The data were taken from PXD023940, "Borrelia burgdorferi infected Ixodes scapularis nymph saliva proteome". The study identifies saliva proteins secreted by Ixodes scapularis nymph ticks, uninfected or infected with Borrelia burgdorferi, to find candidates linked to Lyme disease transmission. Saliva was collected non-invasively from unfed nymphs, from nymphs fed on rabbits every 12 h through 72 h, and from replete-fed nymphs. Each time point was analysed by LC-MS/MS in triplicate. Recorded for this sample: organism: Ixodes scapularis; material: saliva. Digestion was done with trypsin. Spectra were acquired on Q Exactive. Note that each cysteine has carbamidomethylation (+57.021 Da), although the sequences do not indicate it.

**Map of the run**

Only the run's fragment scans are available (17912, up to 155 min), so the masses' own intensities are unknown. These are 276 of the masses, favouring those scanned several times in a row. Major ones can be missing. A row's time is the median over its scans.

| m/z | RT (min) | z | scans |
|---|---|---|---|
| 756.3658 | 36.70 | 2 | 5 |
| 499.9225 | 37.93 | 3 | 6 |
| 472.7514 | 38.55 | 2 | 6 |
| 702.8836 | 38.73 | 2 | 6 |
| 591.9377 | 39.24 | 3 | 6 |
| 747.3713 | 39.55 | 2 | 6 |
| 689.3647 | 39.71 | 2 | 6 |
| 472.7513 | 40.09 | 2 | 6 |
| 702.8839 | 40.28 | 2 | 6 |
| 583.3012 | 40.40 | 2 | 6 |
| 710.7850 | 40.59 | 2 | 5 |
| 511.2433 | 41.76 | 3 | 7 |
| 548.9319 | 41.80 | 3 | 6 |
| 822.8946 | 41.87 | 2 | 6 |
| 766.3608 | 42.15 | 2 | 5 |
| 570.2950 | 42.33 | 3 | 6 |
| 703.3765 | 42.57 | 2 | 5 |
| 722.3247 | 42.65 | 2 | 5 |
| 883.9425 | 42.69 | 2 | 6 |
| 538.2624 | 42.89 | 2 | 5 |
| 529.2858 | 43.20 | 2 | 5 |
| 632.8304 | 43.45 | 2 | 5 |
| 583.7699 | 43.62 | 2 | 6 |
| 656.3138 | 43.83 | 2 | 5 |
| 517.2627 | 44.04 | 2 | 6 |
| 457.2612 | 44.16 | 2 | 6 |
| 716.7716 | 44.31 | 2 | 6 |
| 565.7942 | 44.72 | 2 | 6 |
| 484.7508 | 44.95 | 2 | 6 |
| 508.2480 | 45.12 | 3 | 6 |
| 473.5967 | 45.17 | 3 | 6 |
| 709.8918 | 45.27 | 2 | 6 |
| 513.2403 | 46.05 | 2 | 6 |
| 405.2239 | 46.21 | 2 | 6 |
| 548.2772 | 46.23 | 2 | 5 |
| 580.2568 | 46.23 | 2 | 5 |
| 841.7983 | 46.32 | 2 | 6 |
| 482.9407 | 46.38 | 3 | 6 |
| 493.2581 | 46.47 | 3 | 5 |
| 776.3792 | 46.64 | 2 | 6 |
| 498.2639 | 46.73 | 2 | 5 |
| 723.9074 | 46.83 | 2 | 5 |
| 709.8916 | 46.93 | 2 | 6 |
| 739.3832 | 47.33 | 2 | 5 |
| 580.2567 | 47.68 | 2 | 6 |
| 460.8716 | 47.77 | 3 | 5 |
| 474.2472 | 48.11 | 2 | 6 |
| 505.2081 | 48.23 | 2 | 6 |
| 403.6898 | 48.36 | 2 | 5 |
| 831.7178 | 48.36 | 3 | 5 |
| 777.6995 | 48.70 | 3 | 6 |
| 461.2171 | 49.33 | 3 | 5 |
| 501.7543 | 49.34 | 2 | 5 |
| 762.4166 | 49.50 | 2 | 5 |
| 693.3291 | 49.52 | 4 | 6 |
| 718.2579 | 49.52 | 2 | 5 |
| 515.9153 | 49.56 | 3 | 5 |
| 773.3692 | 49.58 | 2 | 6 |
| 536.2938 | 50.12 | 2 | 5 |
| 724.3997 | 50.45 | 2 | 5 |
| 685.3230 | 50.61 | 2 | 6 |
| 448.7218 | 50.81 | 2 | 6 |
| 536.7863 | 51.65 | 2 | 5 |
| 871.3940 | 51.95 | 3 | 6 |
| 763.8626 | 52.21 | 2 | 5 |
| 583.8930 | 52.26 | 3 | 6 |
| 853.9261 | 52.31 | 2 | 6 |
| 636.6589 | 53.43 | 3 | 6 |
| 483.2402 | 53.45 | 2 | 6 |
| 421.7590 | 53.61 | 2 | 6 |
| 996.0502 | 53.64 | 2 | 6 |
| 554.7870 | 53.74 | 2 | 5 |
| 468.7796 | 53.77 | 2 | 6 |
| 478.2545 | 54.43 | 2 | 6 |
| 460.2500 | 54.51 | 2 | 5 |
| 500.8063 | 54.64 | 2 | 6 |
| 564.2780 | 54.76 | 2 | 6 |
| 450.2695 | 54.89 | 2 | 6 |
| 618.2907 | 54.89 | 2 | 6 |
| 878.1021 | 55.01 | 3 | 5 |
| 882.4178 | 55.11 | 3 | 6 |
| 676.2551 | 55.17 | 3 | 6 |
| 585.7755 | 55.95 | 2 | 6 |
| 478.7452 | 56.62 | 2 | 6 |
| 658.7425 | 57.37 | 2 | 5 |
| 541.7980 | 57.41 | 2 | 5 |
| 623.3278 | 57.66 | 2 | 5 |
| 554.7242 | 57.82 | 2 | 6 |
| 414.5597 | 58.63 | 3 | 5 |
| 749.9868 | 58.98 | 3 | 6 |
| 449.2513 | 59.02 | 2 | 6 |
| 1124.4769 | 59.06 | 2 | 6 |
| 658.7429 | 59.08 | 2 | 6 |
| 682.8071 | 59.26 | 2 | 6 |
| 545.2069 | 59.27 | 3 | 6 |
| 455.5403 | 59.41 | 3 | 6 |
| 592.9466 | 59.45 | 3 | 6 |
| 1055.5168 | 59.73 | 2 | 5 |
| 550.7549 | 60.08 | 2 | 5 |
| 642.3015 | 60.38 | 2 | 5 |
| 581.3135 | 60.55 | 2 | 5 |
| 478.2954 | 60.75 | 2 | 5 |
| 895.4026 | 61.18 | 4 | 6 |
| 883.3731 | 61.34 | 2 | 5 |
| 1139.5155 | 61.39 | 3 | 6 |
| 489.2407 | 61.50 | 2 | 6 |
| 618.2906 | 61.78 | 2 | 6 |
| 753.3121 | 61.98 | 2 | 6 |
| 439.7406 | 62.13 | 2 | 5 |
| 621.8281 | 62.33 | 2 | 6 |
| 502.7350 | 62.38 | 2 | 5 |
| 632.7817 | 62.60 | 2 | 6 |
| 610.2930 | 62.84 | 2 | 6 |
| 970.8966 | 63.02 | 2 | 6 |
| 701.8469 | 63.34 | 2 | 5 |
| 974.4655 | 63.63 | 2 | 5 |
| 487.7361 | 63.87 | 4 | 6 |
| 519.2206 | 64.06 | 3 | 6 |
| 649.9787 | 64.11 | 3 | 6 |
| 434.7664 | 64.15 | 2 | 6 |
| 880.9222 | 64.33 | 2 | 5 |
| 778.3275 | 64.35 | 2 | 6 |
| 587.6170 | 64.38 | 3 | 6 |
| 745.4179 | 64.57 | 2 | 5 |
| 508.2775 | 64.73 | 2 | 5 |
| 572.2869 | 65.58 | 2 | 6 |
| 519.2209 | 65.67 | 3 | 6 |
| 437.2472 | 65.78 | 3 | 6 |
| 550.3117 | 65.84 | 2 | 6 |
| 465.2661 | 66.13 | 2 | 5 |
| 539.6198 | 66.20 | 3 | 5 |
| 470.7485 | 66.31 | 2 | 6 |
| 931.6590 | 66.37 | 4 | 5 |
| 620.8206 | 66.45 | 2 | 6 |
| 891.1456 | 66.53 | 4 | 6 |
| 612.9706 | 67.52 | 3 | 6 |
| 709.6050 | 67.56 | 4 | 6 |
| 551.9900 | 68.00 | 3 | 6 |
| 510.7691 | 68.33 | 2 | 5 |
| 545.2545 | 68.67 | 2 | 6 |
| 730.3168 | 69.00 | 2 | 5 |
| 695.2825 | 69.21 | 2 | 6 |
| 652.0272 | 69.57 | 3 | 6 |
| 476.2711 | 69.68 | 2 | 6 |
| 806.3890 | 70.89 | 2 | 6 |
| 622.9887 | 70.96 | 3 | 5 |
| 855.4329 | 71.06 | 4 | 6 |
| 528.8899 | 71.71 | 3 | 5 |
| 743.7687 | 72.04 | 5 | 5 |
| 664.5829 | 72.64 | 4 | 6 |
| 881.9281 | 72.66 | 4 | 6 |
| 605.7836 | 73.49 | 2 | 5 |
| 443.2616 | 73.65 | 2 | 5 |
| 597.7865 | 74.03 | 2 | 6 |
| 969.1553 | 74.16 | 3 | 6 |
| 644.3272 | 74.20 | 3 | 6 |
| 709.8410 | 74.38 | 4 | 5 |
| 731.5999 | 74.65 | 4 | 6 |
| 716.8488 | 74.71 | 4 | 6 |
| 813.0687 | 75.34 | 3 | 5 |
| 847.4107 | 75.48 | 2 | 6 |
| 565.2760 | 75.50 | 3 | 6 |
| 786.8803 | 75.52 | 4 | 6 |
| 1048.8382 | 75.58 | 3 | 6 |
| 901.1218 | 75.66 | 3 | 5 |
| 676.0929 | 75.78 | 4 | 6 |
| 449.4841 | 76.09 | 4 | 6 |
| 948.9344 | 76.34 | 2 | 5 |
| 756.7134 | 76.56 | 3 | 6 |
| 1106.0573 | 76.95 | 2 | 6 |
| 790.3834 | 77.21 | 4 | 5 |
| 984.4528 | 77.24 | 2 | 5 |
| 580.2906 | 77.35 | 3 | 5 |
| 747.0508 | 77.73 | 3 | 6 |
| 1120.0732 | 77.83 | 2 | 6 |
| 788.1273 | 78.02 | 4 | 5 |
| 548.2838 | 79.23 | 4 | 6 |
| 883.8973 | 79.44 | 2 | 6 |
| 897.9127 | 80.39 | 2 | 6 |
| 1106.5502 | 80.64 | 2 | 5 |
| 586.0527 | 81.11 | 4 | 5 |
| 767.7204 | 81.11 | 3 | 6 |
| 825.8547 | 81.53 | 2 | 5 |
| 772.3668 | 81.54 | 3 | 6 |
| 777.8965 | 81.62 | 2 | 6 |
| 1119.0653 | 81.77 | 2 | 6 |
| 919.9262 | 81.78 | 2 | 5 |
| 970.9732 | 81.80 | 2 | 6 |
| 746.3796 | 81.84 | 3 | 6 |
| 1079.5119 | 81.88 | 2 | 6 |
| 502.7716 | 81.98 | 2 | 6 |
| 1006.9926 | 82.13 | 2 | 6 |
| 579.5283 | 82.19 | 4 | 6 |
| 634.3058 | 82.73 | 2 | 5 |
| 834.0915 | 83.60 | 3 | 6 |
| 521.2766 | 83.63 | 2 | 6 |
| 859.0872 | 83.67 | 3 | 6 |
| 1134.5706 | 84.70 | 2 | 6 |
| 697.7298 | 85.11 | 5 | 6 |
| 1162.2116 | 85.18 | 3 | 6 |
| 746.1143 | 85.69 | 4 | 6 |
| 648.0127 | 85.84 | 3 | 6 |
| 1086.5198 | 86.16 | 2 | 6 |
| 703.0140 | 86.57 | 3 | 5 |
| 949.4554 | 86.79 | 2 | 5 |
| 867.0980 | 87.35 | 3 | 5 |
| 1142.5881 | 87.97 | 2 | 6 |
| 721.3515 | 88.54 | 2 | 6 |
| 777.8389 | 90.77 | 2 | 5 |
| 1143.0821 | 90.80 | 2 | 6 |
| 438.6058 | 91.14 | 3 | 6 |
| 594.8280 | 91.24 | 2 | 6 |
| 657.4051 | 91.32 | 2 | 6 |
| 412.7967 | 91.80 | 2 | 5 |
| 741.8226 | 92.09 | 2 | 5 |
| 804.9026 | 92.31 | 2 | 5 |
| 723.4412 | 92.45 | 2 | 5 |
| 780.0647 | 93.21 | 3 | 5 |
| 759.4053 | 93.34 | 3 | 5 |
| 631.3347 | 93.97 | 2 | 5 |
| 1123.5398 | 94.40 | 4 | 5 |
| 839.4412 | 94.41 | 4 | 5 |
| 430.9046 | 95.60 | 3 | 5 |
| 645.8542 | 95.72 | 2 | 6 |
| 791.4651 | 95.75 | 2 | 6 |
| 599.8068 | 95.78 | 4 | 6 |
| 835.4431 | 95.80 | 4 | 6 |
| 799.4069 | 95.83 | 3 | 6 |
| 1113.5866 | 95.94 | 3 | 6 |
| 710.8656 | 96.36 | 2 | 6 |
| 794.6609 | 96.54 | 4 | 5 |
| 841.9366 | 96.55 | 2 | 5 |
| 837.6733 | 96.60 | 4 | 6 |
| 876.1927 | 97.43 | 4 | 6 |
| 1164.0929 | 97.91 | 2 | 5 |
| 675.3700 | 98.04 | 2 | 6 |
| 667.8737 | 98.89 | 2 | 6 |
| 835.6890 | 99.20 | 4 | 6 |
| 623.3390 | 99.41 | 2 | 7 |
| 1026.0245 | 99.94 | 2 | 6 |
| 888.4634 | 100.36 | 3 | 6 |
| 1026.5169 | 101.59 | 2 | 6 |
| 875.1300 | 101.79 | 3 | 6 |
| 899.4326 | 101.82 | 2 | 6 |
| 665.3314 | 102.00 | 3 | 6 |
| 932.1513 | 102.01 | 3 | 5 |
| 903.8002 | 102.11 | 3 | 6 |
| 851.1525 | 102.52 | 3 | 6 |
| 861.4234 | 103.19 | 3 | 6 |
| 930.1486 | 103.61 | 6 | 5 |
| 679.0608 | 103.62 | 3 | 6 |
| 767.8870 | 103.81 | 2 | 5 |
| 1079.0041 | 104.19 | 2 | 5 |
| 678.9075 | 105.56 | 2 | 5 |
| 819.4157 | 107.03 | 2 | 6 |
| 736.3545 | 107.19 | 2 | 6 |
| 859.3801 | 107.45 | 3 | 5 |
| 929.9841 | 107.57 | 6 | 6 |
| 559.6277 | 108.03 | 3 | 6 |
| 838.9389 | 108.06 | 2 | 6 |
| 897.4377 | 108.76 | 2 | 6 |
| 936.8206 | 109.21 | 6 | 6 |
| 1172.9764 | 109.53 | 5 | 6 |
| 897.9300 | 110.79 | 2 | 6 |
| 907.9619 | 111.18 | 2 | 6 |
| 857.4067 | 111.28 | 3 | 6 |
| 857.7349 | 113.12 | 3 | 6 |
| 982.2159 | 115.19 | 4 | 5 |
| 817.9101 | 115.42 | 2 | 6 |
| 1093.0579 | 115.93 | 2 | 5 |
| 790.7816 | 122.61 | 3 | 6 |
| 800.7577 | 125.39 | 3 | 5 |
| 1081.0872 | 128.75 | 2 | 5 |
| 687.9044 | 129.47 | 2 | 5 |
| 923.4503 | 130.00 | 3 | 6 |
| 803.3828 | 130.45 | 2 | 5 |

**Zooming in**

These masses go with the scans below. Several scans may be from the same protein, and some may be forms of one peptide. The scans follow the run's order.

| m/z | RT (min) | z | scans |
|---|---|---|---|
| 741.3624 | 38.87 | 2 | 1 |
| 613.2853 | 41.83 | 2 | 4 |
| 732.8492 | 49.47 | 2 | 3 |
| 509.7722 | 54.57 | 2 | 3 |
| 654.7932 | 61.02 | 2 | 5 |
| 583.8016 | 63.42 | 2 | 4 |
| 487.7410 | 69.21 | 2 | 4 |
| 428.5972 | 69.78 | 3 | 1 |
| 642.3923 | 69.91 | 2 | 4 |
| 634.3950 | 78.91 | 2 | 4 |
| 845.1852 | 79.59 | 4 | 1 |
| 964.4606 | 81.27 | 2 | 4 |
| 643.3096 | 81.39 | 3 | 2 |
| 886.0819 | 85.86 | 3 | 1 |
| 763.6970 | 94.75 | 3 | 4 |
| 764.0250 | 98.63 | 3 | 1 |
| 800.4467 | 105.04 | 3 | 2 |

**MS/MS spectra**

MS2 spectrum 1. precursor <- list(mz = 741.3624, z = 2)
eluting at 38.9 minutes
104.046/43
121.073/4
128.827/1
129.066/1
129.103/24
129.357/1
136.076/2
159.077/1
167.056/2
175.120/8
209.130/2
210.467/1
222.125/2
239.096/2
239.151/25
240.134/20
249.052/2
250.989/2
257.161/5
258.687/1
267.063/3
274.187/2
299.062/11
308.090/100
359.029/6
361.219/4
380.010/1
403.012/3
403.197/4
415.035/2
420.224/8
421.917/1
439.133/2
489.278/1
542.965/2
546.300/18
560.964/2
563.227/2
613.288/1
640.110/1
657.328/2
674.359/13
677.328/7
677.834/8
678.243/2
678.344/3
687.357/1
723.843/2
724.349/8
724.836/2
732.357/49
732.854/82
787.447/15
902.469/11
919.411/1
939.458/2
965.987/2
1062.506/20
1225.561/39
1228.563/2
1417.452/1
Peak assignments: 175.120 -> y1+ | 274.187 -> y2+ | 361.219 -> y3+ | 489.278 -> y4+ | 546.300 -> y5+ | 674.359 -> y6+ | 787.447 -> y7+ | 902.469 -> y8+ | 1062.506 -> y9+ | 1225.561 -> y10+ | 613.288 -> y10++ | 677.328 -> y11++ | 257.161 -> b2+ | 420.224 -> b3+ | 657.328 -> y6-NH3+ | 239.151 -> b2-H2O+ | 240.134 -> b2-NH3+ | 403.197 -> b3-NH3+ | 563.227 -> b4-NH3+ | 732.357 -> prec-H2O++ | 732.854 -> prec-NH3++ | 136.076 -> imm(Y) | 677.834 -> y11++ isotope
Best match: QKYCDLQGQSVR - 99%
Source protein: Hemelipoglycoprotein, putative (IscW_ISCW021709, B7Q406)

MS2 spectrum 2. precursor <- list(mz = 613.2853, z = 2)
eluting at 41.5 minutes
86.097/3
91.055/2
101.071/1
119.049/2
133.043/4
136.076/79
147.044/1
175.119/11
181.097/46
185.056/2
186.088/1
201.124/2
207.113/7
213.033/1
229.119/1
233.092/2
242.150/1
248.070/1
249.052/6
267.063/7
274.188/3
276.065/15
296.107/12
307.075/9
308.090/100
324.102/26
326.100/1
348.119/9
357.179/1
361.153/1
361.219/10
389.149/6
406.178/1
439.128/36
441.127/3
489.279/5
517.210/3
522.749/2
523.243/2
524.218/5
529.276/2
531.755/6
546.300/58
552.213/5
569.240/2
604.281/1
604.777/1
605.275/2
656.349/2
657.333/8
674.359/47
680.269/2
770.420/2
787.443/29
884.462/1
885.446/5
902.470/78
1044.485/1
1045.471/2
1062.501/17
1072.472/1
Relative to scan 1, this peptide measures about 256.15 Da lighter. Recurring here: that scan's y2+, y3+, y4+, y5+, y6+, y7+, y8+ and y9+.
Peak assignments: 175.119 -> y1+ | 274.188 -> y2+ | 361.219 -> y3+ | 489.279 -> y4+ | 546.300 -> y5+ | 674.359 -> y6+ | 787.443 -> y7+ | 902.470 -> y8+ | 1062.501 -> y9+ | 531.755 -> y9++ | 324.102 -> b2+ | 439.128 -> b3+ | 552.213 -> b4+ | 680.269 -> b5+ | 529.276 -> y5-NH3+ | 656.349 -> y6-H2O+ | 657.333 -> y6-NH3+ | 770.420 -> y7-NH3+ | 884.462 -> y8-H2O+ | 885.446 -> y8-NH3+ | 1044.485 -> y9-H2O+ | 1045.471 -> y9-NH3+ | 522.749 -> y9-H2O++ | 523.243 -> y9-NH3++ | 296.107 -> a2+ | 524.218 -> a4+ | 604.281 -> prec-H2O++ | 604.777 -> prec-NH3++ | 186.088 -> internal QG | 201.124 -> internal DL-CO | 229.119 -> internal DL | 242.150 -> internal LQ | 248.070 -> internal CD-CO | 276.065 -> internal CD | 357.179 -> internal DLQ | 389.149 -> internal CDL | 517.210 -> internal CDLQ | 86.097 -> imm(L/I) | 101.071 -> imm(Q) | 133.043 -> imm(C(cam)) | 136.076 -> imm(Y) | 605.275 -> prec-NH3++ isotope
Best match: YCDLQGQSVR - 99%
Source protein: Hemelipoglycoprotein, putative (IscW_ISCW021709, B7Q406)

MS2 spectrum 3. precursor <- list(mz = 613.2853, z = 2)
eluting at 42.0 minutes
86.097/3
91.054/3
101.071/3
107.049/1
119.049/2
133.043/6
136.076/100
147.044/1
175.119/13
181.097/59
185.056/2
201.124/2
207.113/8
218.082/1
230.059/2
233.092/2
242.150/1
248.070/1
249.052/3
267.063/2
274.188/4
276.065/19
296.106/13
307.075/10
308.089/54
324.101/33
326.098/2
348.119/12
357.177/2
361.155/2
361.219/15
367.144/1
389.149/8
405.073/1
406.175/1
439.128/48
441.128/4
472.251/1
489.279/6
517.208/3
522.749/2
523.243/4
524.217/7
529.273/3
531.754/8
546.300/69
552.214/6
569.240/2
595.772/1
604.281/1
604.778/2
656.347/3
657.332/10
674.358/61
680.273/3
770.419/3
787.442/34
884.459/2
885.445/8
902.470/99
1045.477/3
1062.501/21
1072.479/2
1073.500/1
Same precursor as scan 2. Recurring here: scan 2's y3+, y4+, y5+, y6+, y7+, y8+, y9+ and y9++.
Peak assignments: 175.119 -> y1+ | 274.188 -> y2+ | 361.219 -> y3+ | 489.279 -> y4+ | 546.300 -> y5+ | 674.358 -> y6+ | 787.442 -> y7+ | 902.470 -> y8+ | 1062.501 -> y9+ | 531.754 -> y9++ | 324.101 -> b2+ | 439.128 -> b3+ | 552.214 -> b4+ | 680.273 -> b5+ | 472.251 -> y4-NH3+ | 529.273 -> y5-NH3+ | 656.347 -> y6-H2O+ | 657.332 -> y6-NH3+ | 770.419 -> y7-NH3+ | 884.459 -> y8-H2O+ | 885.445 -> y8-NH3+ | 1045.477 -> y9-NH3+ | 522.749 -> y9-H2O++ | 523.243 -> y9-NH3++ | 296.106 -> a2+ | 524.217 -> a4+ | 604.281 -> prec-H2O++ | 604.778 -> prec-NH3++ | 242.150 -> internal LQ | 248.070 -> internal CD-CO | 276.065 -> internal CD | 357.177 -> internal DLQ | 389.149 -> internal CDL | 517.208 -> internal CDLQ | 86.097 -> imm(L/I) | 101.071 -> imm(Q) | 133.043 -> imm(C(cam)) | 136.076 -> imm(Y)
Best match: YCDLQGQSVR - 99%
Source protein: Hemelipoglycoprotein, putative (IscW_ISCW021709, B7Q406)

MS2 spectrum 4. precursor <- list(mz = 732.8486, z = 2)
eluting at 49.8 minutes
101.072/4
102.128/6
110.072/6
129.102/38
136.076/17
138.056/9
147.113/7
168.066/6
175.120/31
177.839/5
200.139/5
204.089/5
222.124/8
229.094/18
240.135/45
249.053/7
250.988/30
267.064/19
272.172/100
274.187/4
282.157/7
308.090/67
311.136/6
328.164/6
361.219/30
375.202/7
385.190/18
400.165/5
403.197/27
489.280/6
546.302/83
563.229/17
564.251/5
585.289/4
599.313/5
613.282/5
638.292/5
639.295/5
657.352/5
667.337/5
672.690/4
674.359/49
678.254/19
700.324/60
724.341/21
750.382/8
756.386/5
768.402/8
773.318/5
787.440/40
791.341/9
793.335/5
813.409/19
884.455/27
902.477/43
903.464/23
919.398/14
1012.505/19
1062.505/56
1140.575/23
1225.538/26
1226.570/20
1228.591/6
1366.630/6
Compared with scan 1, the neutral mass is about 17.03 Da lighter. Recurring here: that scan's y3+, y4+, y5+, y6+, y7+, y8+, y9+ and y10++. Moved by the same mass: that scan's b2+ to 240.135, b3+ to 403.197.
Peak assignments: 175.120 -> y1+ | 274.187 -> y2+ | 361.219 -> y3+ | 489.280 -> y4+ | 546.302 -> y5+ | 674.359 -> y6+ | 787.440 -> y7+ | 902.477 -> y8+ | 1062.505 -> y9+ | 613.282 -> y10++ | 240.135 -> b2+ | 403.197 -> b3+ | 563.229 -> b4+ | 678.254 -> b5+ | 791.341 -> b6+ | 919.398 -> b7+ | 884.455 -> y8-H2O+ | 222.124 -> b2-H2O+ | 385.190 -> b3-H2O+ | 375.202 -> a3+ | 724.341 -> prec-NH3++ | 101.072 -> imm(Q) | 136.076 -> imm(Y)
Best match: (pyro)-QKYCDLQGQSVR - 99%
Source protein: Hemelipoglycoprotein, putative (IscW_ISCW021709, B7Q406)

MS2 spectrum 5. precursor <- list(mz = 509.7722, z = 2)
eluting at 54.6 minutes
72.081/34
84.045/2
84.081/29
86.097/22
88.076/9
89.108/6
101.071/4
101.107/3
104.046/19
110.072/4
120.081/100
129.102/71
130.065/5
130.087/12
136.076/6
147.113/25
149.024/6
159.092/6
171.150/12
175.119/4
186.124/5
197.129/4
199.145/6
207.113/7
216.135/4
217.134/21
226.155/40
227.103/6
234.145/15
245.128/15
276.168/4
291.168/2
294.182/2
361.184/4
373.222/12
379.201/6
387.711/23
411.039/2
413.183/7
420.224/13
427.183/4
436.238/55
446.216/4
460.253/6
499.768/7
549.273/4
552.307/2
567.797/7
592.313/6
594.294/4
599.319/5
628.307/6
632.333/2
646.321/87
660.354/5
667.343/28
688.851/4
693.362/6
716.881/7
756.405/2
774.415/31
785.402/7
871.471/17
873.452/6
Peak assignments: 147.113 -> y1+ | 234.145 -> y2+ | 420.224 -> y3+ | 549.273 -> y4+ | 646.321 -> y5+ | 774.415 -> y6+ | 387.711 -> y6++ | 871.471 -> y7+ | 436.238 -> y7++ | 245.128 -> b2+ | 373.222 -> b3+ | 599.319 -> b5+ | 785.402 -> b6+ | 129.102 -> y1-H2O+ | 130.087 -> y1-NH3+ | 216.135 -> y2-H2O+ | 628.307 -> y5-H2O+ | 756.405 -> y6-H2O+ | 379.201 -> y6-NH3++ | 217.134 -> a2+ | 226.155 -> internal PK | 227.103 -> internal PE | 413.183 -> internal PEW | 84.045 -> imm(E-H2O) | 84.081 -> imm(K-NH3) | 101.107 -> imm(K) | 120.081 -> imm(F) | 159.092 -> imm(W)
Best match: FPKPEWSK - 99%
Source protein: Hemelipoglycoprotein, putative (IscW_ISCW021709, B7Q406)

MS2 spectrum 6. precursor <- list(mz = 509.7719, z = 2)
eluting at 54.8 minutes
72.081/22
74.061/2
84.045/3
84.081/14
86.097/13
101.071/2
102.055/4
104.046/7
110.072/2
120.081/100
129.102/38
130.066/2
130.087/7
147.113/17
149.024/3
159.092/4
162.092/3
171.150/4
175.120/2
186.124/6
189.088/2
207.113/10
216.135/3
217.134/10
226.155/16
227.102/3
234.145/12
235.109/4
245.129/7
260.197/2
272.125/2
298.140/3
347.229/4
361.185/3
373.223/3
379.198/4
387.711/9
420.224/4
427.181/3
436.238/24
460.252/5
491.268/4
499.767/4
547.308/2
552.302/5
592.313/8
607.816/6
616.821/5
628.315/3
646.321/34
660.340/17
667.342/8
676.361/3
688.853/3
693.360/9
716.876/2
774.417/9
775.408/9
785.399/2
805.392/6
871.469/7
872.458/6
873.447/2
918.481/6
The same precursor as scan 5 and at about the same time. The peaks in common include scan 5's y1+, y2+, y3+, y5+, y6+, y6++, y7+ and y7++.
Peak assignments: 147.113 -> y1+ | 234.145 -> y2+ | 420.224 -> y3+ | 646.321 -> y5+ | 774.417 -> y6+ | 387.711 -> y6++ | 871.469 -> y7+ | 436.238 -> y7++ | 245.129 -> b2+ | 373.223 -> b3+ | 785.399 -> b6+ | 129.102 -> y1-H2O+ | 130.087 -> y1-NH3+ | 216.135 -> y2-H2O+ | 628.315 -> y5-H2O+ | 379.198 -> y6-NH3++ | 217.134 -> a2+ | 226.155 -> internal PK | 227.102 -> internal PE | 84.045 -> imm(E-H2O) | 84.081 -> imm(K-NH3) | 102.055 -> imm(E) | 120.081 -> imm(F) | 159.092 -> imm(W)
Best match: FPKPEWSK - 99%
Source protein: Hemelipoglycoprotein, putative (IscW_ISCW021709, B7Q406)

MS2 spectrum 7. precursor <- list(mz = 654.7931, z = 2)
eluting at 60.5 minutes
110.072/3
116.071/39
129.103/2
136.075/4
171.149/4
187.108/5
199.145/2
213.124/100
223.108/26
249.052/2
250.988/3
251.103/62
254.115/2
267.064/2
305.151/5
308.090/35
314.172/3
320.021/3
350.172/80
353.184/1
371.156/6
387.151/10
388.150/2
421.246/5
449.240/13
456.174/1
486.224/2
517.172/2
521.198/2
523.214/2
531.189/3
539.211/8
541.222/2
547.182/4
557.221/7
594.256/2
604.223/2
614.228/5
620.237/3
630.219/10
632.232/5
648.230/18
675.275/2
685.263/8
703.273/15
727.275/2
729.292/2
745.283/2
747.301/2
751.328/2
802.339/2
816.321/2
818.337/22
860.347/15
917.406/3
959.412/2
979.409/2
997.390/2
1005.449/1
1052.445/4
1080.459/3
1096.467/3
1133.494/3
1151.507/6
Peak assignments: 116.071 -> y1+ | 213.124 -> y2+ | 314.172 -> y3+ | 860.347 -> y8+ | 959.412 -> y9+ | 251.103 -> b2+ | 350.172 -> b3+ | 449.240 -> b4+ | 1096.467 -> b10+ | 745.283 -> y7-H2O+ | 223.108 -> a2+ | 421.246 -> a4+ | 171.149 -> internal VV-CO | 199.145 -> internal VV | 387.151 -> internal PSSD | 547.182 -> internal PSSDC | 648.230 -> internal PSSDCT | 136.075 -> imm(Y)
Best match: SYVVPSSDCTPP - 99%
Source protein: Hemelipoglycoprotein, putative (IscW_ISCW021709, B7Q406)

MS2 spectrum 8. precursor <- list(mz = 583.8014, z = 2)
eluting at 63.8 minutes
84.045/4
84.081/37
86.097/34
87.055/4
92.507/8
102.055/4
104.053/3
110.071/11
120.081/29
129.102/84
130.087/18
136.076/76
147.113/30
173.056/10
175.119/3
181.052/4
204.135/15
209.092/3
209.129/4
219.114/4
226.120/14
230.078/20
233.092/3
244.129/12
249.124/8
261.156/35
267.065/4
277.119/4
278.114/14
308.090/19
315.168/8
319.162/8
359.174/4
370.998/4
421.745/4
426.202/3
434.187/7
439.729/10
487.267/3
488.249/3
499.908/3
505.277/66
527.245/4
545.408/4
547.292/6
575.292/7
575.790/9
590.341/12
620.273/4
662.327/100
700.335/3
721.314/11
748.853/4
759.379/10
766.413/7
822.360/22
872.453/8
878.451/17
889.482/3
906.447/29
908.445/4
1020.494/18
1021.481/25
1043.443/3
Peak assignments: 147.113 -> y1+ | 261.156 -> y2+ | 505.277 -> y4+ | 889.482 -> y7+ | 278.114 -> b2+ | 662.327 -> b5+ | 759.379 -> b6+ | 906.447 -> b7+ | 1020.494 -> b8+ | 129.102 -> y1-H2O+ | 130.087 -> y1-NH3+ | 244.129 -> y2-NH3+ | 487.267 -> y4-H2O+ | 488.249 -> y4-NH3+ | 878.451 -> a7+ | 575.292 -> prec-NH3++ | 359.174 -> internal PFN | 84.081 -> imm(K-NH3) | 86.097 -> imm(L/I) | 87.055 -> imm(N) | 120.081 -> imm(F) | 136.076 -> imm(Y) | 575.790 -> prec-NH3++ isotope
Best match: YNLRDPFNK - 99%
Source protein: Hemelipoglycoprotein, putative (IscW_ISCW021709, B7Q406)

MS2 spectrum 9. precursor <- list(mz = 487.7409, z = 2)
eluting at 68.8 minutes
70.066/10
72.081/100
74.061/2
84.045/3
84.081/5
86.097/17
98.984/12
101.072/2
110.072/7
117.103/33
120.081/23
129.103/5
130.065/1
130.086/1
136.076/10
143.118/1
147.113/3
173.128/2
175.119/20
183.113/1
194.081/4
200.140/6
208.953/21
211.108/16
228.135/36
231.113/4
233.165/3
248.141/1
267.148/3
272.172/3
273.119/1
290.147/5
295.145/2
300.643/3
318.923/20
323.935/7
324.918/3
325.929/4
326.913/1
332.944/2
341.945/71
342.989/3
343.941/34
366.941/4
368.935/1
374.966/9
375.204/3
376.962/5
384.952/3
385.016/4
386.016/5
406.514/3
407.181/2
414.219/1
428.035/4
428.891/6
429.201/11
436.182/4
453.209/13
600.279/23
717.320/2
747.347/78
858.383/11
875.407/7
Peak assignments: 175.119 -> y1+ | 290.147 -> y2+ | 453.209 -> y3+ | 600.279 -> y4+ | 300.643 -> y4++ | 747.347 -> y5+ | 875.407 -> y6+ | 228.135 -> b2+ | 375.204 -> b3+ | 273.119 -> y2-NH3+ | 436.182 -> y3-NH3+ | 858.383 -> y6-NH3+ | 429.201 -> y6-H2O++ | 211.108 -> b2-NH3+ | 200.140 -> a2+ | 267.148 -> internal FF-CO | 295.145 -> internal FF | 72.081 -> imm(V) | 84.045 -> imm(Q-NH3) | 101.072 -> imm(Q) | 120.081 -> imm(F) | 136.076 -> imm(Y)
Best match: VQFFYDR - 99%
Source protein: Hemelipoglycoprotein, putative (IscW_ISCW021709, B7Q406)

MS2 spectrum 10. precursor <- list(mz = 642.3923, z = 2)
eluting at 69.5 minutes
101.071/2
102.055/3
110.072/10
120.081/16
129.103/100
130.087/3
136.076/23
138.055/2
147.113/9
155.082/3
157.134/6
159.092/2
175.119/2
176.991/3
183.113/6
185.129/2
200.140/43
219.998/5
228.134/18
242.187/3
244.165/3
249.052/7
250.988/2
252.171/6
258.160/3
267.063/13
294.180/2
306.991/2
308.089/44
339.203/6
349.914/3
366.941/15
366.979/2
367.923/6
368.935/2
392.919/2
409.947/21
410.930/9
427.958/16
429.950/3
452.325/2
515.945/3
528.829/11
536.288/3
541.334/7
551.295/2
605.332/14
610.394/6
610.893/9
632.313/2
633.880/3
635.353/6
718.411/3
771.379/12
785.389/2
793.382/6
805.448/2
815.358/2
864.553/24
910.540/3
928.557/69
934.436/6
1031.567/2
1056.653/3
Peak assignments: 147.113 -> y1+ | 605.332 -> y5+ | 718.411 -> y6+ | 928.557 -> y8+ | 1056.653 -> y9+ | 528.829 -> y9++ | 228.134 -> b2+ | 129.103 -> y1-H2O+ | 130.087 -> y1-NH3+ | 541.334 -> y5-CH4SO+ | 864.553 -> y8-CH4SO+ | 910.540 -> y8-H2O+ | 339.203 -> b3-NH3+ | 200.140 -> a2+ | 610.394 -> prec-CH4SO++ | 633.880 -> prec-NH3++ | 452.325 -> internal LKPL
Best match: NLKPLLPM(ox)LTK - 98%
Source protein: Hemelipoglycoprotein, putative (IscW_ISCW021709, B7Q406)

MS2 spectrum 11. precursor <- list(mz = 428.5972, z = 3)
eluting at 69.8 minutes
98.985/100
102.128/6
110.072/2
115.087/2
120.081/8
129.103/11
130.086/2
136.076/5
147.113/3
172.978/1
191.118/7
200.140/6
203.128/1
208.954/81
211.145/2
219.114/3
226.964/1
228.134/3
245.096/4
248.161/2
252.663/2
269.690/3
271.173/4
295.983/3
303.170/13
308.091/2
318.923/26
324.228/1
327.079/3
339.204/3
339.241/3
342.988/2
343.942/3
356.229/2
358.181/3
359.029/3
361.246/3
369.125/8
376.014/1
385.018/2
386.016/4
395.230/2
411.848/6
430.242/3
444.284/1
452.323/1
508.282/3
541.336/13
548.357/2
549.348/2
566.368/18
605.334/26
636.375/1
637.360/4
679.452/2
Same neutral mass as scan 10, at another charge and at about the same time. The peaks in common include scan 10's b2+, y1+ and y5+.
Peak assignments: 147.113 -> y1+ | 248.161 -> y2+ | 361.246 -> y3+ | 508.282 -> y4+ | 605.334 -> y5+ | 303.170 -> y5++ | 228.134 -> b2+ | 356.229 -> b3+ | 566.368 -> b5+ | 679.452 -> b6+ | 129.103 -> y1-H2O+ | 130.086 -> y1-NH3+ | 444.284 -> y4-CH4SO+ | 541.336 -> y5-CH4SO+ | 271.173 -> y5-CH4SO++ | 339.204 -> b3-NH3+ | 548.357 -> b5-H2O+ | 200.140 -> a2+ | 324.228 -> internal PLL | 339.241 -> internal LKP | 358.181 -> internal LPM(ox) | 452.323 -> internal LKPL
Best match: NLKPLLPM(ox)LTK - 99%
Source protein: Hemelipoglycoprotein, putative (IscW_ISCW021709, B7Q406)

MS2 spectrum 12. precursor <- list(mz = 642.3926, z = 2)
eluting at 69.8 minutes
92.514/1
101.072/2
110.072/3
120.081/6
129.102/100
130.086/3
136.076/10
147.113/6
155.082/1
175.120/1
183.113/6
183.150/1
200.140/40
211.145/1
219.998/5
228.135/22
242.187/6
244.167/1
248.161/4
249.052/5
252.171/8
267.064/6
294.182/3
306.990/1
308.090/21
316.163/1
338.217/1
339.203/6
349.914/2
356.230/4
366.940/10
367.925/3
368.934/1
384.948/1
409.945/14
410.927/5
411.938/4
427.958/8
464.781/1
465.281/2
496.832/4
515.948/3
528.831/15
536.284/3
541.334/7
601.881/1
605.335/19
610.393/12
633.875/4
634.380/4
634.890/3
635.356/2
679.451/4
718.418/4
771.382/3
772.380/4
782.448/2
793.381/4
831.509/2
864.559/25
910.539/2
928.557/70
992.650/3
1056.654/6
The same precursor as scan 10 and at about the same time. The peaks in common include that scan's b2+, y1+, y5+, y6+, y8+, y9+ and y9++.
Peak assignments: 147.113 -> y1+ | 248.161 -> y2+ | 605.335 -> y5+ | 718.418 -> y6+ | 831.509 -> y7+ | 928.557 -> y8+ | 464.781 -> y8++ | 1056.654 -> y9+ | 528.831 -> y9++ | 228.135 -> b2+ | 356.230 -> b3+ | 679.451 -> b6+ | 129.102 -> y1-H2O+ | 130.086 -> y1-NH3+ | 541.334 -> y5-CH4SO+ | 864.559 -> y8-CH4SO+ | 910.539 -> y8-H2O+ | 992.650 -> y9-CH4SO+ | 496.832 -> y9-CH4SO++ | 338.217 -> b3-H2O+ | 339.203 -> b3-NH3+ | 200.140 -> a2+ | 610.393 -> prec-CH4SO++ | 633.875 -> prec-NH3++ | 634.380 -> prec-NH3++ isotope
Best match: NLKPLLPM(ox)LTK - 99%
Source protein: Hemelipoglycoprotein, putative (IscW_ISCW021709, B7Q406)

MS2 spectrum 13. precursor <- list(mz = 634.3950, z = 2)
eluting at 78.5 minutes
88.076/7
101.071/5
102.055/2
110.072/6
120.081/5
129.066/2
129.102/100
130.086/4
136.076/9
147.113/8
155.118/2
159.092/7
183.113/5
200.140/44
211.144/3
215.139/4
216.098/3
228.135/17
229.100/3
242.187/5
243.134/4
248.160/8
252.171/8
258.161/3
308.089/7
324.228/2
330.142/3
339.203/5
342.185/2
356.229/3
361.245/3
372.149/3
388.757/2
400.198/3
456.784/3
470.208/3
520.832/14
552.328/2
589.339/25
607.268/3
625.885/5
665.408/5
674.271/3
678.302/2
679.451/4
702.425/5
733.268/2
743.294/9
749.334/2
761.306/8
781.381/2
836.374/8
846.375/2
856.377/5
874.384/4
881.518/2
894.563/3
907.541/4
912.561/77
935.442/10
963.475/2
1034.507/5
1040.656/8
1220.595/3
Relative to scan 11, this peptide measures about 15.99 Da lighter. The peaks in common include scan 11's b2+, b3+, b6+, y1+, y2+ and y3+. Shifted by that mass: that scan's y5+ to 589.339.
Peak assignments: 147.113 -> y1+ | 248.160 -> y2+ | 361.245 -> y3+ | 589.339 -> y5+ | 702.425 -> y6+ | 912.561 -> y8+ | 456.784 -> y8++ | 1040.656 -> y9+ | 520.832 -> y9++ | 228.135 -> b2+ | 356.229 -> b3+ | 679.451 -> b6+ | 388.757 -> b7++ | 907.541 -> b8+ | 129.102 -> y1-H2O+ | 130.086 -> y1-NH3+ | 339.203 -> b3-NH3+ | 200.140 -> a2+ | 625.885 -> prec-NH3++ | 211.144 -> internal PL | 215.139 -> internal LT | 229.100 -> internal PM | 242.187 -> internal LK | 324.228 -> internal PLL | 342.185 -> internal LPM | 665.408 -> internal PLLPML
Best match: NLKPLLPMLTK - 99%
Source protein: Hemelipoglycoprotein, putative (IscW_ISCW021709, B7Q406)

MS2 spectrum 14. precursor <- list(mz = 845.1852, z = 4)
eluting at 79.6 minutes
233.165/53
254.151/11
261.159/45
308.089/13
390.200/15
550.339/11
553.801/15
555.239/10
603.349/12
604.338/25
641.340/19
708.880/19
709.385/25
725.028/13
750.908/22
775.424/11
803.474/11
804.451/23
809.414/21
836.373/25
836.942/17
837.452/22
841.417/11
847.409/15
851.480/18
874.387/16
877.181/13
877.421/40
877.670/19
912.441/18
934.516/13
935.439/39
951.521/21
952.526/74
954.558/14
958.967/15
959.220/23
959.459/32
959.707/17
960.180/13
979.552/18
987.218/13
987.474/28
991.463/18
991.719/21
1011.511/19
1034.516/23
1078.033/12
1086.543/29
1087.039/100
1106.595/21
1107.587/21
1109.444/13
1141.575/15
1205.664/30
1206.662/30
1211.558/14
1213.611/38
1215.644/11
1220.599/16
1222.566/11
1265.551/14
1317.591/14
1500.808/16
Peak assignments: 261.159 -> y2+ | 390.200 -> y3+ | 604.338 -> y5+ | 804.451 -> y7+ | 951.521 -> y8+ | 1087.039 -> y19++ | 725.028 -> y19+++ | 1213.611 -> y22++ | 809.414 -> y22+++ | 641.340 -> b6+ | 851.480 -> b8+ | 952.526 -> b9+ | 1106.595 -> b11+ | 553.801 -> b11++ | 1205.664 -> b12+ | 1078.033 -> y19-H2O++ | 934.516 -> b9-H2O+ | 254.151 -> internal PGV | 1206.662 -> b12+ isotope
Best match: VDGNRVPLTPGVPYSHTAHDAELFTVTLENK - 90%
Source protein: Hemelipoglycoprotein, putative (IscW_ISCW021709, B7Q406)

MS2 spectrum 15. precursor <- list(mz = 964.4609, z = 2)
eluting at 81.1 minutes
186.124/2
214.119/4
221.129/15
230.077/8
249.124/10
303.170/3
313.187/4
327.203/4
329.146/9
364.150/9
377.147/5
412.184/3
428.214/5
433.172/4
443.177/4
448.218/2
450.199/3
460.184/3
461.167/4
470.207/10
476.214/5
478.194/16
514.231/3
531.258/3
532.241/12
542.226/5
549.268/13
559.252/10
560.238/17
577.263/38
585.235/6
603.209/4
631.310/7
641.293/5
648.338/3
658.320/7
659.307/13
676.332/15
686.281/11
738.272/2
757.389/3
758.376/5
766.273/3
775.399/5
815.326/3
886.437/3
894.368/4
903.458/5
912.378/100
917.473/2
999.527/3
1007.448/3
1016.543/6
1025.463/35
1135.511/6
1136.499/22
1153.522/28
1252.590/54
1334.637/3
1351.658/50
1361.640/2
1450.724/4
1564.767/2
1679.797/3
Peak assignments: 470.207 -> y3+ | 585.235 -> y4+ | 686.281 -> y5+ | 815.326 -> y6+ | 912.378 -> y7+ | 1025.463 -> y8+ | 1153.522 -> y9+ | 1252.590 -> y10+ | 1351.658 -> y11+ | 1450.724 -> y12+ | 1564.767 -> y13+ | 1679.797 -> y14+ | 249.124 -> b2+ | 364.150 -> b3+ | 478.194 -> b4+ | 577.263 -> b5+ | 676.332 -> b6+ | 775.399 -> b7+ | 903.458 -> b8+ | 1016.543 -> b9+ | 894.368 -> y7-H2O+ | 1007.448 -> y8-H2O+ | 1135.511 -> y9-H2O+ | 1136.499 -> y9-NH3+ | 1334.637 -> y11-NH3+ | 460.184 -> b4-H2O+ | 461.167 -> b4-NH3+ | 559.252 -> b5-H2O+ | 560.238 -> b5-NH3+ | 658.320 -> b6-H2O+ | 659.307 -> b6-NH3+ | 757.389 -> b7-H2O+ | 758.376 -> b7-NH3+ | 886.437 -> b8-NH3+ | 221.129 -> a2+ | 450.199 -> a4+ | 549.268 -> a5+ | 648.338 -> a6+ | 186.124 -> internal NV-CO | 214.119 -> internal NV | 230.077 -> internal DN | 313.187 -> internal NVV | 327.203 -> internal VVQ | 329.146 -> internal DNV | 377.147 -> internal FDN | 428.214 -> internal DNVV | 443.177 -> internal PETD | 476.214 -> internal FDNV | 603.209 -> internal PETDC | 766.273 -> internal PETDCY
Best match: TFDNVVVQLPETDCYK - 99%
Source protein: Hemelipoglycoprotein, putative (IscW_ISCW021709, B7Q406)

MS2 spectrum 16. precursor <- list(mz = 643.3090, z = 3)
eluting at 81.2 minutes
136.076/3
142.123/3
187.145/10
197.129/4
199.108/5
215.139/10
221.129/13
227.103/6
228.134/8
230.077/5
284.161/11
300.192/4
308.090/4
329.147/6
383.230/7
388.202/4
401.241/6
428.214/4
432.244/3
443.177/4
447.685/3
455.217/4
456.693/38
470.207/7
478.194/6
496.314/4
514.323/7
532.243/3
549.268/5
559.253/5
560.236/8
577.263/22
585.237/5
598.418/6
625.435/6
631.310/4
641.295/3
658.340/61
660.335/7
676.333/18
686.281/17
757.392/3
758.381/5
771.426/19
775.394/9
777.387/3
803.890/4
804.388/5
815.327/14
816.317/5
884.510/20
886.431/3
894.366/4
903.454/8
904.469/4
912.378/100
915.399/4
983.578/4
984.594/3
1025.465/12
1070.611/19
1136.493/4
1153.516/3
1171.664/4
Same neutral mass as scan 15, in a different charge state and at about the same time. Recurring here: that scan's b8+, y3+, y4+, y5+, y6+, y7+, y8+ and y9+.
Peak assignments: 470.207 -> y3+ | 585.237 -> y4+ | 686.281 -> y5+ | 815.327 -> y6+ | 912.378 -> y7+ | 456.693 -> y7++ | 1025.465 -> y8+ | 1153.516 -> y9+ | 478.194 -> b4+ | 577.263 -> b5+ | 676.333 -> b6+ | 775.394 -> b7+ | 903.454 -> b8+ | 894.366 -> y7-H2O+ | 447.685 -> y7-H2O++ | 1136.493 -> y9-NH3+ | 559.253 -> b5-H2O+ | 560.236 -> b5-NH3+ | 757.392 -> b7-H2O+ | 758.381 -> b7-NH3+ | 886.431 -> b8-NH3+ | 221.129 -> a2+ | 549.268 -> a5+ | 199.108 -> internal PE-CO | 227.103 -> internal PE | 228.134 -> internal VQ | 230.077 -> internal DN | 329.147 -> internal DNV | 428.214 -> internal DNVV | 443.177 -> internal PETD | 136.076 -> imm(Y)
Best match: TFDNVVVQLPETDCYK - 99%
Source protein: Hemelipoglycoprotein, putative (IscW_ISCW021709, B7Q406)

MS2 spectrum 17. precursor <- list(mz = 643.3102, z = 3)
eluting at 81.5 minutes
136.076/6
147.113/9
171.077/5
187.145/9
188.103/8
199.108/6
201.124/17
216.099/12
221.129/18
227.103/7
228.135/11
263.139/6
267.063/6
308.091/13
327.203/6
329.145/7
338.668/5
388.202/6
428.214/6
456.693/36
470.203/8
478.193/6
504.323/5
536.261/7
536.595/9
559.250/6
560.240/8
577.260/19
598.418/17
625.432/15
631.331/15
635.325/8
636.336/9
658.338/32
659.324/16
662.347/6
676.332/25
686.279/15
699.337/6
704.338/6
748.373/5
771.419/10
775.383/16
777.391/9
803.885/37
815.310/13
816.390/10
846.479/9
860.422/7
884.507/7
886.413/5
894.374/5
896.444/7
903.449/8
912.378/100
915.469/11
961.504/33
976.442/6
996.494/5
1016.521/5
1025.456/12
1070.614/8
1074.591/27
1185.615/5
Same neutral mass as scan 15, in a different charge state and at about the same time. The peaks in common include scan 15's b6+, b8+, b9+, y3+, y5+, y6+, y7+ and y8+.
Peak assignments: 147.113 -> y1+ | 470.203 -> y3+ | 686.279 -> y5+ | 815.310 -> y6+ | 912.378 -> y7+ | 456.693 -> y7++ | 1025.456 -> y8+ | 478.193 -> b4+ | 577.260 -> b5+ | 676.332 -> b6+ | 903.449 -> b8+ | 1016.521 -> b9+ | 894.374 -> y7-H2O+ | 559.250 -> b5-H2O+ | 560.240 -> b5-NH3+ | 886.413 -> b8-NH3+ | 221.129 -> a2+ | 327.203 -> internal VVQ | 329.145 -> internal DNV | 428.214 -> internal DNVV | 136.076 -> imm(Y)
Best match: TFDNVVVQLPETDCYK - 99%
Source protein: Hemelipoglycoprotein, putative (IscW_ISCW021709, B7Q406)

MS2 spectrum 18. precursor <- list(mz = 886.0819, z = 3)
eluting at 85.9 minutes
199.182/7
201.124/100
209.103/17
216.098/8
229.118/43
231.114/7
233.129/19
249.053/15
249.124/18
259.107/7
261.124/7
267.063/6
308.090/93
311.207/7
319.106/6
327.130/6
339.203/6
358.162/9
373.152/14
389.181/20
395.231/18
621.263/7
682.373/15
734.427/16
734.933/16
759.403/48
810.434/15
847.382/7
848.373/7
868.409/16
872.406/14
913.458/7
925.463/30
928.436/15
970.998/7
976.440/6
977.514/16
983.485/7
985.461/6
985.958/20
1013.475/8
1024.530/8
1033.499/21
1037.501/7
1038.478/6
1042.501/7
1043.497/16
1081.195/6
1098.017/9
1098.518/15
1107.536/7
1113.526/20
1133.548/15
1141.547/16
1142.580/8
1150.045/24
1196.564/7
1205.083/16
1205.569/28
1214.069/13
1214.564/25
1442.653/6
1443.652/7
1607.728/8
Peak assignments: 395.231 -> y3+ | 682.373 -> y6+ | 810.434 -> y7+ | 925.463 -> y8+ | 1024.530 -> y9+ | 1442.653 -> y13+ | 928.436 -> y16++ | 985.461 -> y17++ | 1150.045 -> y20++ | 229.118 -> b2+ | 358.162 -> b3+ | 1214.564 -> b10+ | 976.440 -> y17-H2O++ | 1098.017 -> y19-NH3++ | 1205.569 -> y21-H2O++ | 1033.499 -> b9-H2O+ | 1196.564 -> b10-H2O+ | 201.124 -> a2+ | 1098.518 -> y19-NH3++ isotope | 1443.652 -> y13+ isotope
Best match: DLESELNLHYGSNCVDQSSITFK - 90%
Source protein: Hemelipoglycoprotein, putative (IscW_ISCW021709, B7Q406)

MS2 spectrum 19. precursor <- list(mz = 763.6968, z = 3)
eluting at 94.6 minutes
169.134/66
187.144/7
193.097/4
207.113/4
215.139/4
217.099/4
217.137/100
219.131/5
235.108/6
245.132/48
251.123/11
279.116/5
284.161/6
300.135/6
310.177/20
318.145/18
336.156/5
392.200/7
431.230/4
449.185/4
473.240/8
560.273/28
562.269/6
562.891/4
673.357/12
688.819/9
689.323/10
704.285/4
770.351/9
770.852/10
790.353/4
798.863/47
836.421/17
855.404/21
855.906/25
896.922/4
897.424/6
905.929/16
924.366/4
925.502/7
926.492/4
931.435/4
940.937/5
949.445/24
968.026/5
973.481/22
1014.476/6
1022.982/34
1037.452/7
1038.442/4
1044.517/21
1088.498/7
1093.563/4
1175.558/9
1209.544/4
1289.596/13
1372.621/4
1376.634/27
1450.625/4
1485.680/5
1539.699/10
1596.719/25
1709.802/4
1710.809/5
Peak assignments: 310.177 -> y2+ | 473.240 -> y3+ | 560.273 -> y4+ | 673.357 -> y5+ | 836.421 -> y6+ | 973.481 -> y7+ | 1044.517 -> y8+ | 1175.558 -> y9+ | 1289.596 -> y10+ | 1376.634 -> y11+ | 688.819 -> y11++ | 1539.699 -> y12+ | 770.351 -> y12++ | 1596.719 -> y13+ | 798.863 -> y13++ | 1709.802 -> y14+ | 855.404 -> y14++ | 905.929 -> y15++ | 949.445 -> y16++ | 1022.982 -> y17++ | 1088.498 -> y18++ | 245.132 -> b2+ | 392.200 -> b3+ | 790.353 -> y13-NH3++ | 896.922 -> y15-H2O++ | 897.424 -> y15-NH3++ | 940.937 -> y16-NH3++ | 562.269 -> b5-H2O+ | 217.137 -> a2+ | 187.144 -> internal TL-CO | 207.113 -> internal FS-CO | 215.139 -> internal TL | 217.099 -> internal FS-H2O | 235.108 -> internal FS | 251.123 -> internal MF-CO | 279.116 -> internal MF | 318.145 -> internal FST-H2O | 336.156 -> internal FST | 689.323 -> y11++ isotope | 770.852 -> y12++ isotope | 855.906 -> y14++ isotope | 1710.809 -> y14+ isotope
Best match: IMFSTLGYSNMAHYISYYK - 99%
Source protein: Hemelipoglycoprotein, putative (IscW_ISCW021709, B7Q406)

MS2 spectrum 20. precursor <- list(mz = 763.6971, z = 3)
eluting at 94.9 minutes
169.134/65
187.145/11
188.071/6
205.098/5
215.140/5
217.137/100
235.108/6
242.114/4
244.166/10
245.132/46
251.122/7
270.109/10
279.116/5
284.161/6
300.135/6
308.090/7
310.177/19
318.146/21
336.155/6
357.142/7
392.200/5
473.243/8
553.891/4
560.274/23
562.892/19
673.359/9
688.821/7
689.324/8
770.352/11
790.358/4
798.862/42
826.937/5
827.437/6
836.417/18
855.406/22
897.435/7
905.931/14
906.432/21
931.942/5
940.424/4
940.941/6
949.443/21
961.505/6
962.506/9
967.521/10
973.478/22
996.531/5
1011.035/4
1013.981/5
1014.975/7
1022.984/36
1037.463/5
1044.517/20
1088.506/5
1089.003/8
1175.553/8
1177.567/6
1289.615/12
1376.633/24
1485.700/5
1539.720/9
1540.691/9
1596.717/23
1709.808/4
The same precursor as scan 19 and at about the same time. The peaks in common include that scan's y13+, y13++, y14+, y14++, y15++, y16++, y17++ and y18++.
Peak assignments: 310.177 -> y2+ | 473.243 -> y3+ | 560.274 -> y4+ | 673.359 -> y5+ | 836.417 -> y6+ | 973.478 -> y7+ | 1044.517 -> y8+ | 1175.553 -> y9+ | 1289.615 -> y10+ | 1376.633 -> y11+ | 688.821 -> y11++ | 770.352 -> y12++ | 1596.717 -> y13+ | 798.862 -> y13++ | 1709.808 -> y14+ | 855.406 -> y14++ | 905.931 -> y15++ | 949.443 -> y16++ | 1022.984 -> y17++ | 1088.506 -> y18++ | 245.132 -> b2+ | 392.200 -> b3+ | 790.358 -> y13-NH3++ | 940.941 -> y16-NH3++ | 1013.981 -> y17-H2O++ | 217.137 -> a2+ | 187.145 -> internal TL-CO | 215.140 -> internal TL | 235.108 -> internal FS | 251.122 -> internal MF-CO | 279.116 -> internal MF | 318.146 -> internal FST-H2O | 336.155 -> internal FST | 689.324 -> y11++ isotope | 906.432 -> y15++ isotope | 1089.003 -> y18++ isotope
Best match: IMFSTLGYSNMAHYISYYK - 99%
Source protein: Hemelipoglycoprotein, putative (IscW_ISCW021709, B7Q406)

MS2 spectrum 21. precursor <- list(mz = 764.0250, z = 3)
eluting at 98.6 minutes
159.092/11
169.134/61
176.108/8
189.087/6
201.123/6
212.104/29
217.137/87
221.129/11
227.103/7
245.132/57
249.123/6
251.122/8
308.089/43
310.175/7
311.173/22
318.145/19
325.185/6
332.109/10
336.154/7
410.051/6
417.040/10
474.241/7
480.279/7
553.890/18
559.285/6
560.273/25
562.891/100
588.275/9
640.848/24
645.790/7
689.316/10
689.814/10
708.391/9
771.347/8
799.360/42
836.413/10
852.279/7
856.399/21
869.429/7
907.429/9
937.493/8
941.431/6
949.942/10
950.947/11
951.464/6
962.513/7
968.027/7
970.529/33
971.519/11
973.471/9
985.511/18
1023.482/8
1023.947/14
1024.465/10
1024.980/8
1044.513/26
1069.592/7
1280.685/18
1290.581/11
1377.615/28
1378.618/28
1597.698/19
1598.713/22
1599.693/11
Against scan 20, this peptide measures about 0.98 Da heavier. The peaks in common include that scan's b2+, y2+, y4+, y6+, y7+ and y8+. Shifted by that mass, divided by the ion's charge: scan 20's y10+ to 1290.581, y11+ to 1377.615, y11++ to 689.316, y13+ to 1597.698, y13++ to 799.360.
Peak assignments: 310.175 -> y2+ | 560.273 -> y4+ | 836.413 -> y6+ | 973.471 -> y7+ | 1044.513 -> y8+ | 588.275 -> y9++ | 1290.581 -> y10+ | 645.790 -> y10++ | 1377.615 -> y11+ | 689.316 -> y11++ | 1597.698 -> y13+ | 799.360 -> y13++ | 949.942 -> y16++ | 1023.482 -> y17++ | 245.132 -> b2+ | 941.431 -> y16-NH3++ | 1599.693 -> b14-H2O+ | 217.137 -> a2+ | 318.145 -> internal FST-H2O | 336.154 -> internal FST | 689.814 -> y11++ isotope | 1378.618 -> y11+ isotope | 1598.713 -> y13+ isotope
Best match: IMFSTLGYSN(deam)MAHYISYYK - 98%
Source protein: Hemelipoglycoprotein, putative (IscW_ISCW021709, B7Q406)

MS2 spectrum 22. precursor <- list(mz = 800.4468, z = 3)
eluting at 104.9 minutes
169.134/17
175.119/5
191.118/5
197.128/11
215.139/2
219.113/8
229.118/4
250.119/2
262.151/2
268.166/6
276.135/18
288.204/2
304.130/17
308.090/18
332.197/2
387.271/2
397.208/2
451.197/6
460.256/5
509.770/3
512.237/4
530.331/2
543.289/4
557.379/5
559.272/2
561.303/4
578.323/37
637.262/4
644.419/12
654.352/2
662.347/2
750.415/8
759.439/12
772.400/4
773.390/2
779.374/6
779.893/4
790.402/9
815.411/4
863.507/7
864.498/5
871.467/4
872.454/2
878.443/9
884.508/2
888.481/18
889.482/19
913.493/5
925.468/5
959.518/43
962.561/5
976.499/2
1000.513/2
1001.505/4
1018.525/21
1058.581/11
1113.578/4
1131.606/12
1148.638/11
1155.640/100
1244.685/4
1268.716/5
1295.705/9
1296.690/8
Peak assignments: 175.119 -> y1+ | 288.204 -> y2+ | 387.271 -> y3+ | 557.379 -> y5+ | 644.419 -> y6+ | 759.439 -> y7+ | 888.481 -> y8+ | 959.518 -> y9+ | 1058.581 -> y10+ | 1155.640 -> y11+ | 578.323 -> y11++ | 1268.716 -> y12+ | 219.113 -> b2+ | 332.197 -> b3+ | 460.256 -> b4+ | 561.303 -> b5+ | 662.347 -> b6+ | 790.402 -> b7+ | 889.482 -> b8+ | 1018.525 -> b9+ | 1131.606 -> b10+ | 1244.685 -> b11+ | 543.289 -> b5-H2O+ | 772.400 -> b7-H2O+ | 773.390 -> b7-NH3+ | 871.467 -> b8-H2O+ | 872.454 -> b8-NH3+ | 1000.513 -> b9-H2O+ | 1001.505 -> b9-NH3+ | 191.118 -> a2+ | 169.134 -> internal PV-CO | 197.128 -> internal PV | 229.118 -> internal VE | 268.166 -> internal PVA | 397.208 -> internal PVAE | 512.237 -> internal PVAED
Best match: AFIQTTQVELLPVAEDSGLVLR - 99%
Source protein: Hemelipoglycoprotein, putative (IscW_ISCW021709, B7Q406)

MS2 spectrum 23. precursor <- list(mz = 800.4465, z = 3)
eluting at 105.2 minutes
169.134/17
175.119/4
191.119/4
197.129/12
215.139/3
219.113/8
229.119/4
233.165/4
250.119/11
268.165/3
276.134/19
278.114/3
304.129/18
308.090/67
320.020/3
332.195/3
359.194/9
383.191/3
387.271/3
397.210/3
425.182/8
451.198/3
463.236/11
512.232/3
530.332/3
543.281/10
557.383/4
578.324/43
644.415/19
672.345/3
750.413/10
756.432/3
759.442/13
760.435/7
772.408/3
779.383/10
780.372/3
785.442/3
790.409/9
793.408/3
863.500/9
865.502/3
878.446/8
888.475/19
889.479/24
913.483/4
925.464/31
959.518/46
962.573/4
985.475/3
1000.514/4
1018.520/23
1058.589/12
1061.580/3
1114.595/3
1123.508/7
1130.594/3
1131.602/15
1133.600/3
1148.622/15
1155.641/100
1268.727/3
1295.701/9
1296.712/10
The same precursor as scan 22 and at about the same time. Recurring here: scan 22's y6+, y7+, y8+, y9+, y10+, y11+, y11++ and y12+.
Peak assignments: 175.119 -> y1+ | 387.271 -> y3+ | 557.383 -> y5+ | 644.415 -> y6+ | 759.442 -> y7+ | 888.475 -> y8+ | 959.518 -> y9+ | 1058.589 -> y10+ | 1155.641 -> y11+ | 578.324 -> y11++ | 1268.727 -> y12+ | 219.113 -> b2+ | 332.195 -> b3+ | 790.409 -> b7+ | 889.479 -> b8+ | 1018.520 -> b9+ | 1131.602 -> b10+ | 772.408 -> b7-H2O+ | 1000.514 -> b9-H2O+ | 1114.595 -> b10-NH3+ | 191.119 -> a2+ | 169.134 -> internal PV-CO | 197.129 -> internal PV | 229.119 -> internal VE | 268.165 -> internal PVA | 397.210 -> internal PVAE
Best match: AFIQTTQVELLPVAEDSGLVLR - 99%
Source protein: Hemelipoglycoprotein, putative (IscW_ISCW021709, B7Q406)

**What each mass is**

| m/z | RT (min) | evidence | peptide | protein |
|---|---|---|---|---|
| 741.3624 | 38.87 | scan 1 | QKYCDLQGQSVR | Hemelipoglycoprotein, putative (B7Q406) |
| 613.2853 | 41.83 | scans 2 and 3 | YCDLQGQSVR | Hemelipoglycoprotein, putative (B7Q406) |
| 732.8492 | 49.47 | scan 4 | (pyro)-QKYCDLQGQSVR | Hemelipoglycoprotein, putative (B7Q406) |
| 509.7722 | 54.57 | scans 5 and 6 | FPKPEWSK | Hemelipoglycoprotein, putative (B7Q406) |
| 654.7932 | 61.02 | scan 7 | SYVVPSSDCTPP | Hemelipoglycoprotein, putative (B7Q406) |
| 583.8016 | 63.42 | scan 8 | YNLRDPFNK | Hemelipoglycoprotein, putative (B7Q406) |
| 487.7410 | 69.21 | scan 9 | VQFFYDR | Hemelipoglycoprotein, putative (B7Q406) |
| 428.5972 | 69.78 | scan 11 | NLKPLLPM(ox)LTK | Hemelipoglycoprotein, putative (B7Q406) |
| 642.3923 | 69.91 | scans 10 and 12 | NLKPLLPM(ox)LTK | Hemelipoglycoprotein, putative (B7Q406) |
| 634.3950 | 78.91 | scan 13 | NLKPLLPMLTK | Hemelipoglycoprotein, putative (B7Q406) |
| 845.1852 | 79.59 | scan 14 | VDGNRVPLTPGVPYSHTAHDAELFTVTLENK | Hemelipoglycoprotein, putative (B7Q406) |
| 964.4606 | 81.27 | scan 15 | TFDNVVVQLPETDCYK | Hemelipoglycoprotein, putative (B7Q406) |
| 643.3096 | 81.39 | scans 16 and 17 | TFDNVVVQLPETDCYK | Hemelipoglycoprotein, putative (B7Q406) |
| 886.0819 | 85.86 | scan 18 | DLESELNLHYGSNCVDQSSITFK | Hemelipoglycoprotein, putative (B7Q406) |
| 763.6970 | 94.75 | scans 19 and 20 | IMFSTLGYSNMAHYISYYK | Hemelipoglycoprotein, putative (B7Q406) |
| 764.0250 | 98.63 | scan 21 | IMFSTLGYSN(deam)MAHYISYYK | Hemelipoglycoprotein, putative (B7Q406) |
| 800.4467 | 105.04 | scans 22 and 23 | AFIQTTQVELLPVAEDSGLVLR | Hemelipoglycoprotein, putative (B7Q406) |

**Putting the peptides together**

- Scans 1, 2, 3, 4, 5, 6, 7, 8, 9, 10, 11, 12, 13, 14, 15, 16, 17, 18, 19, 20, 21, 22 and 23: 12 peptides of Hemelipoglycoprotein, putative (IscW_ISCW021709, B7Q406). These scans cover residues 1134-1140, 1161-1168, 1180-1202, 1232-1240, 1276-1286, 1353-1399, 1429-1481 and 1545-1556 of its 1556 residues.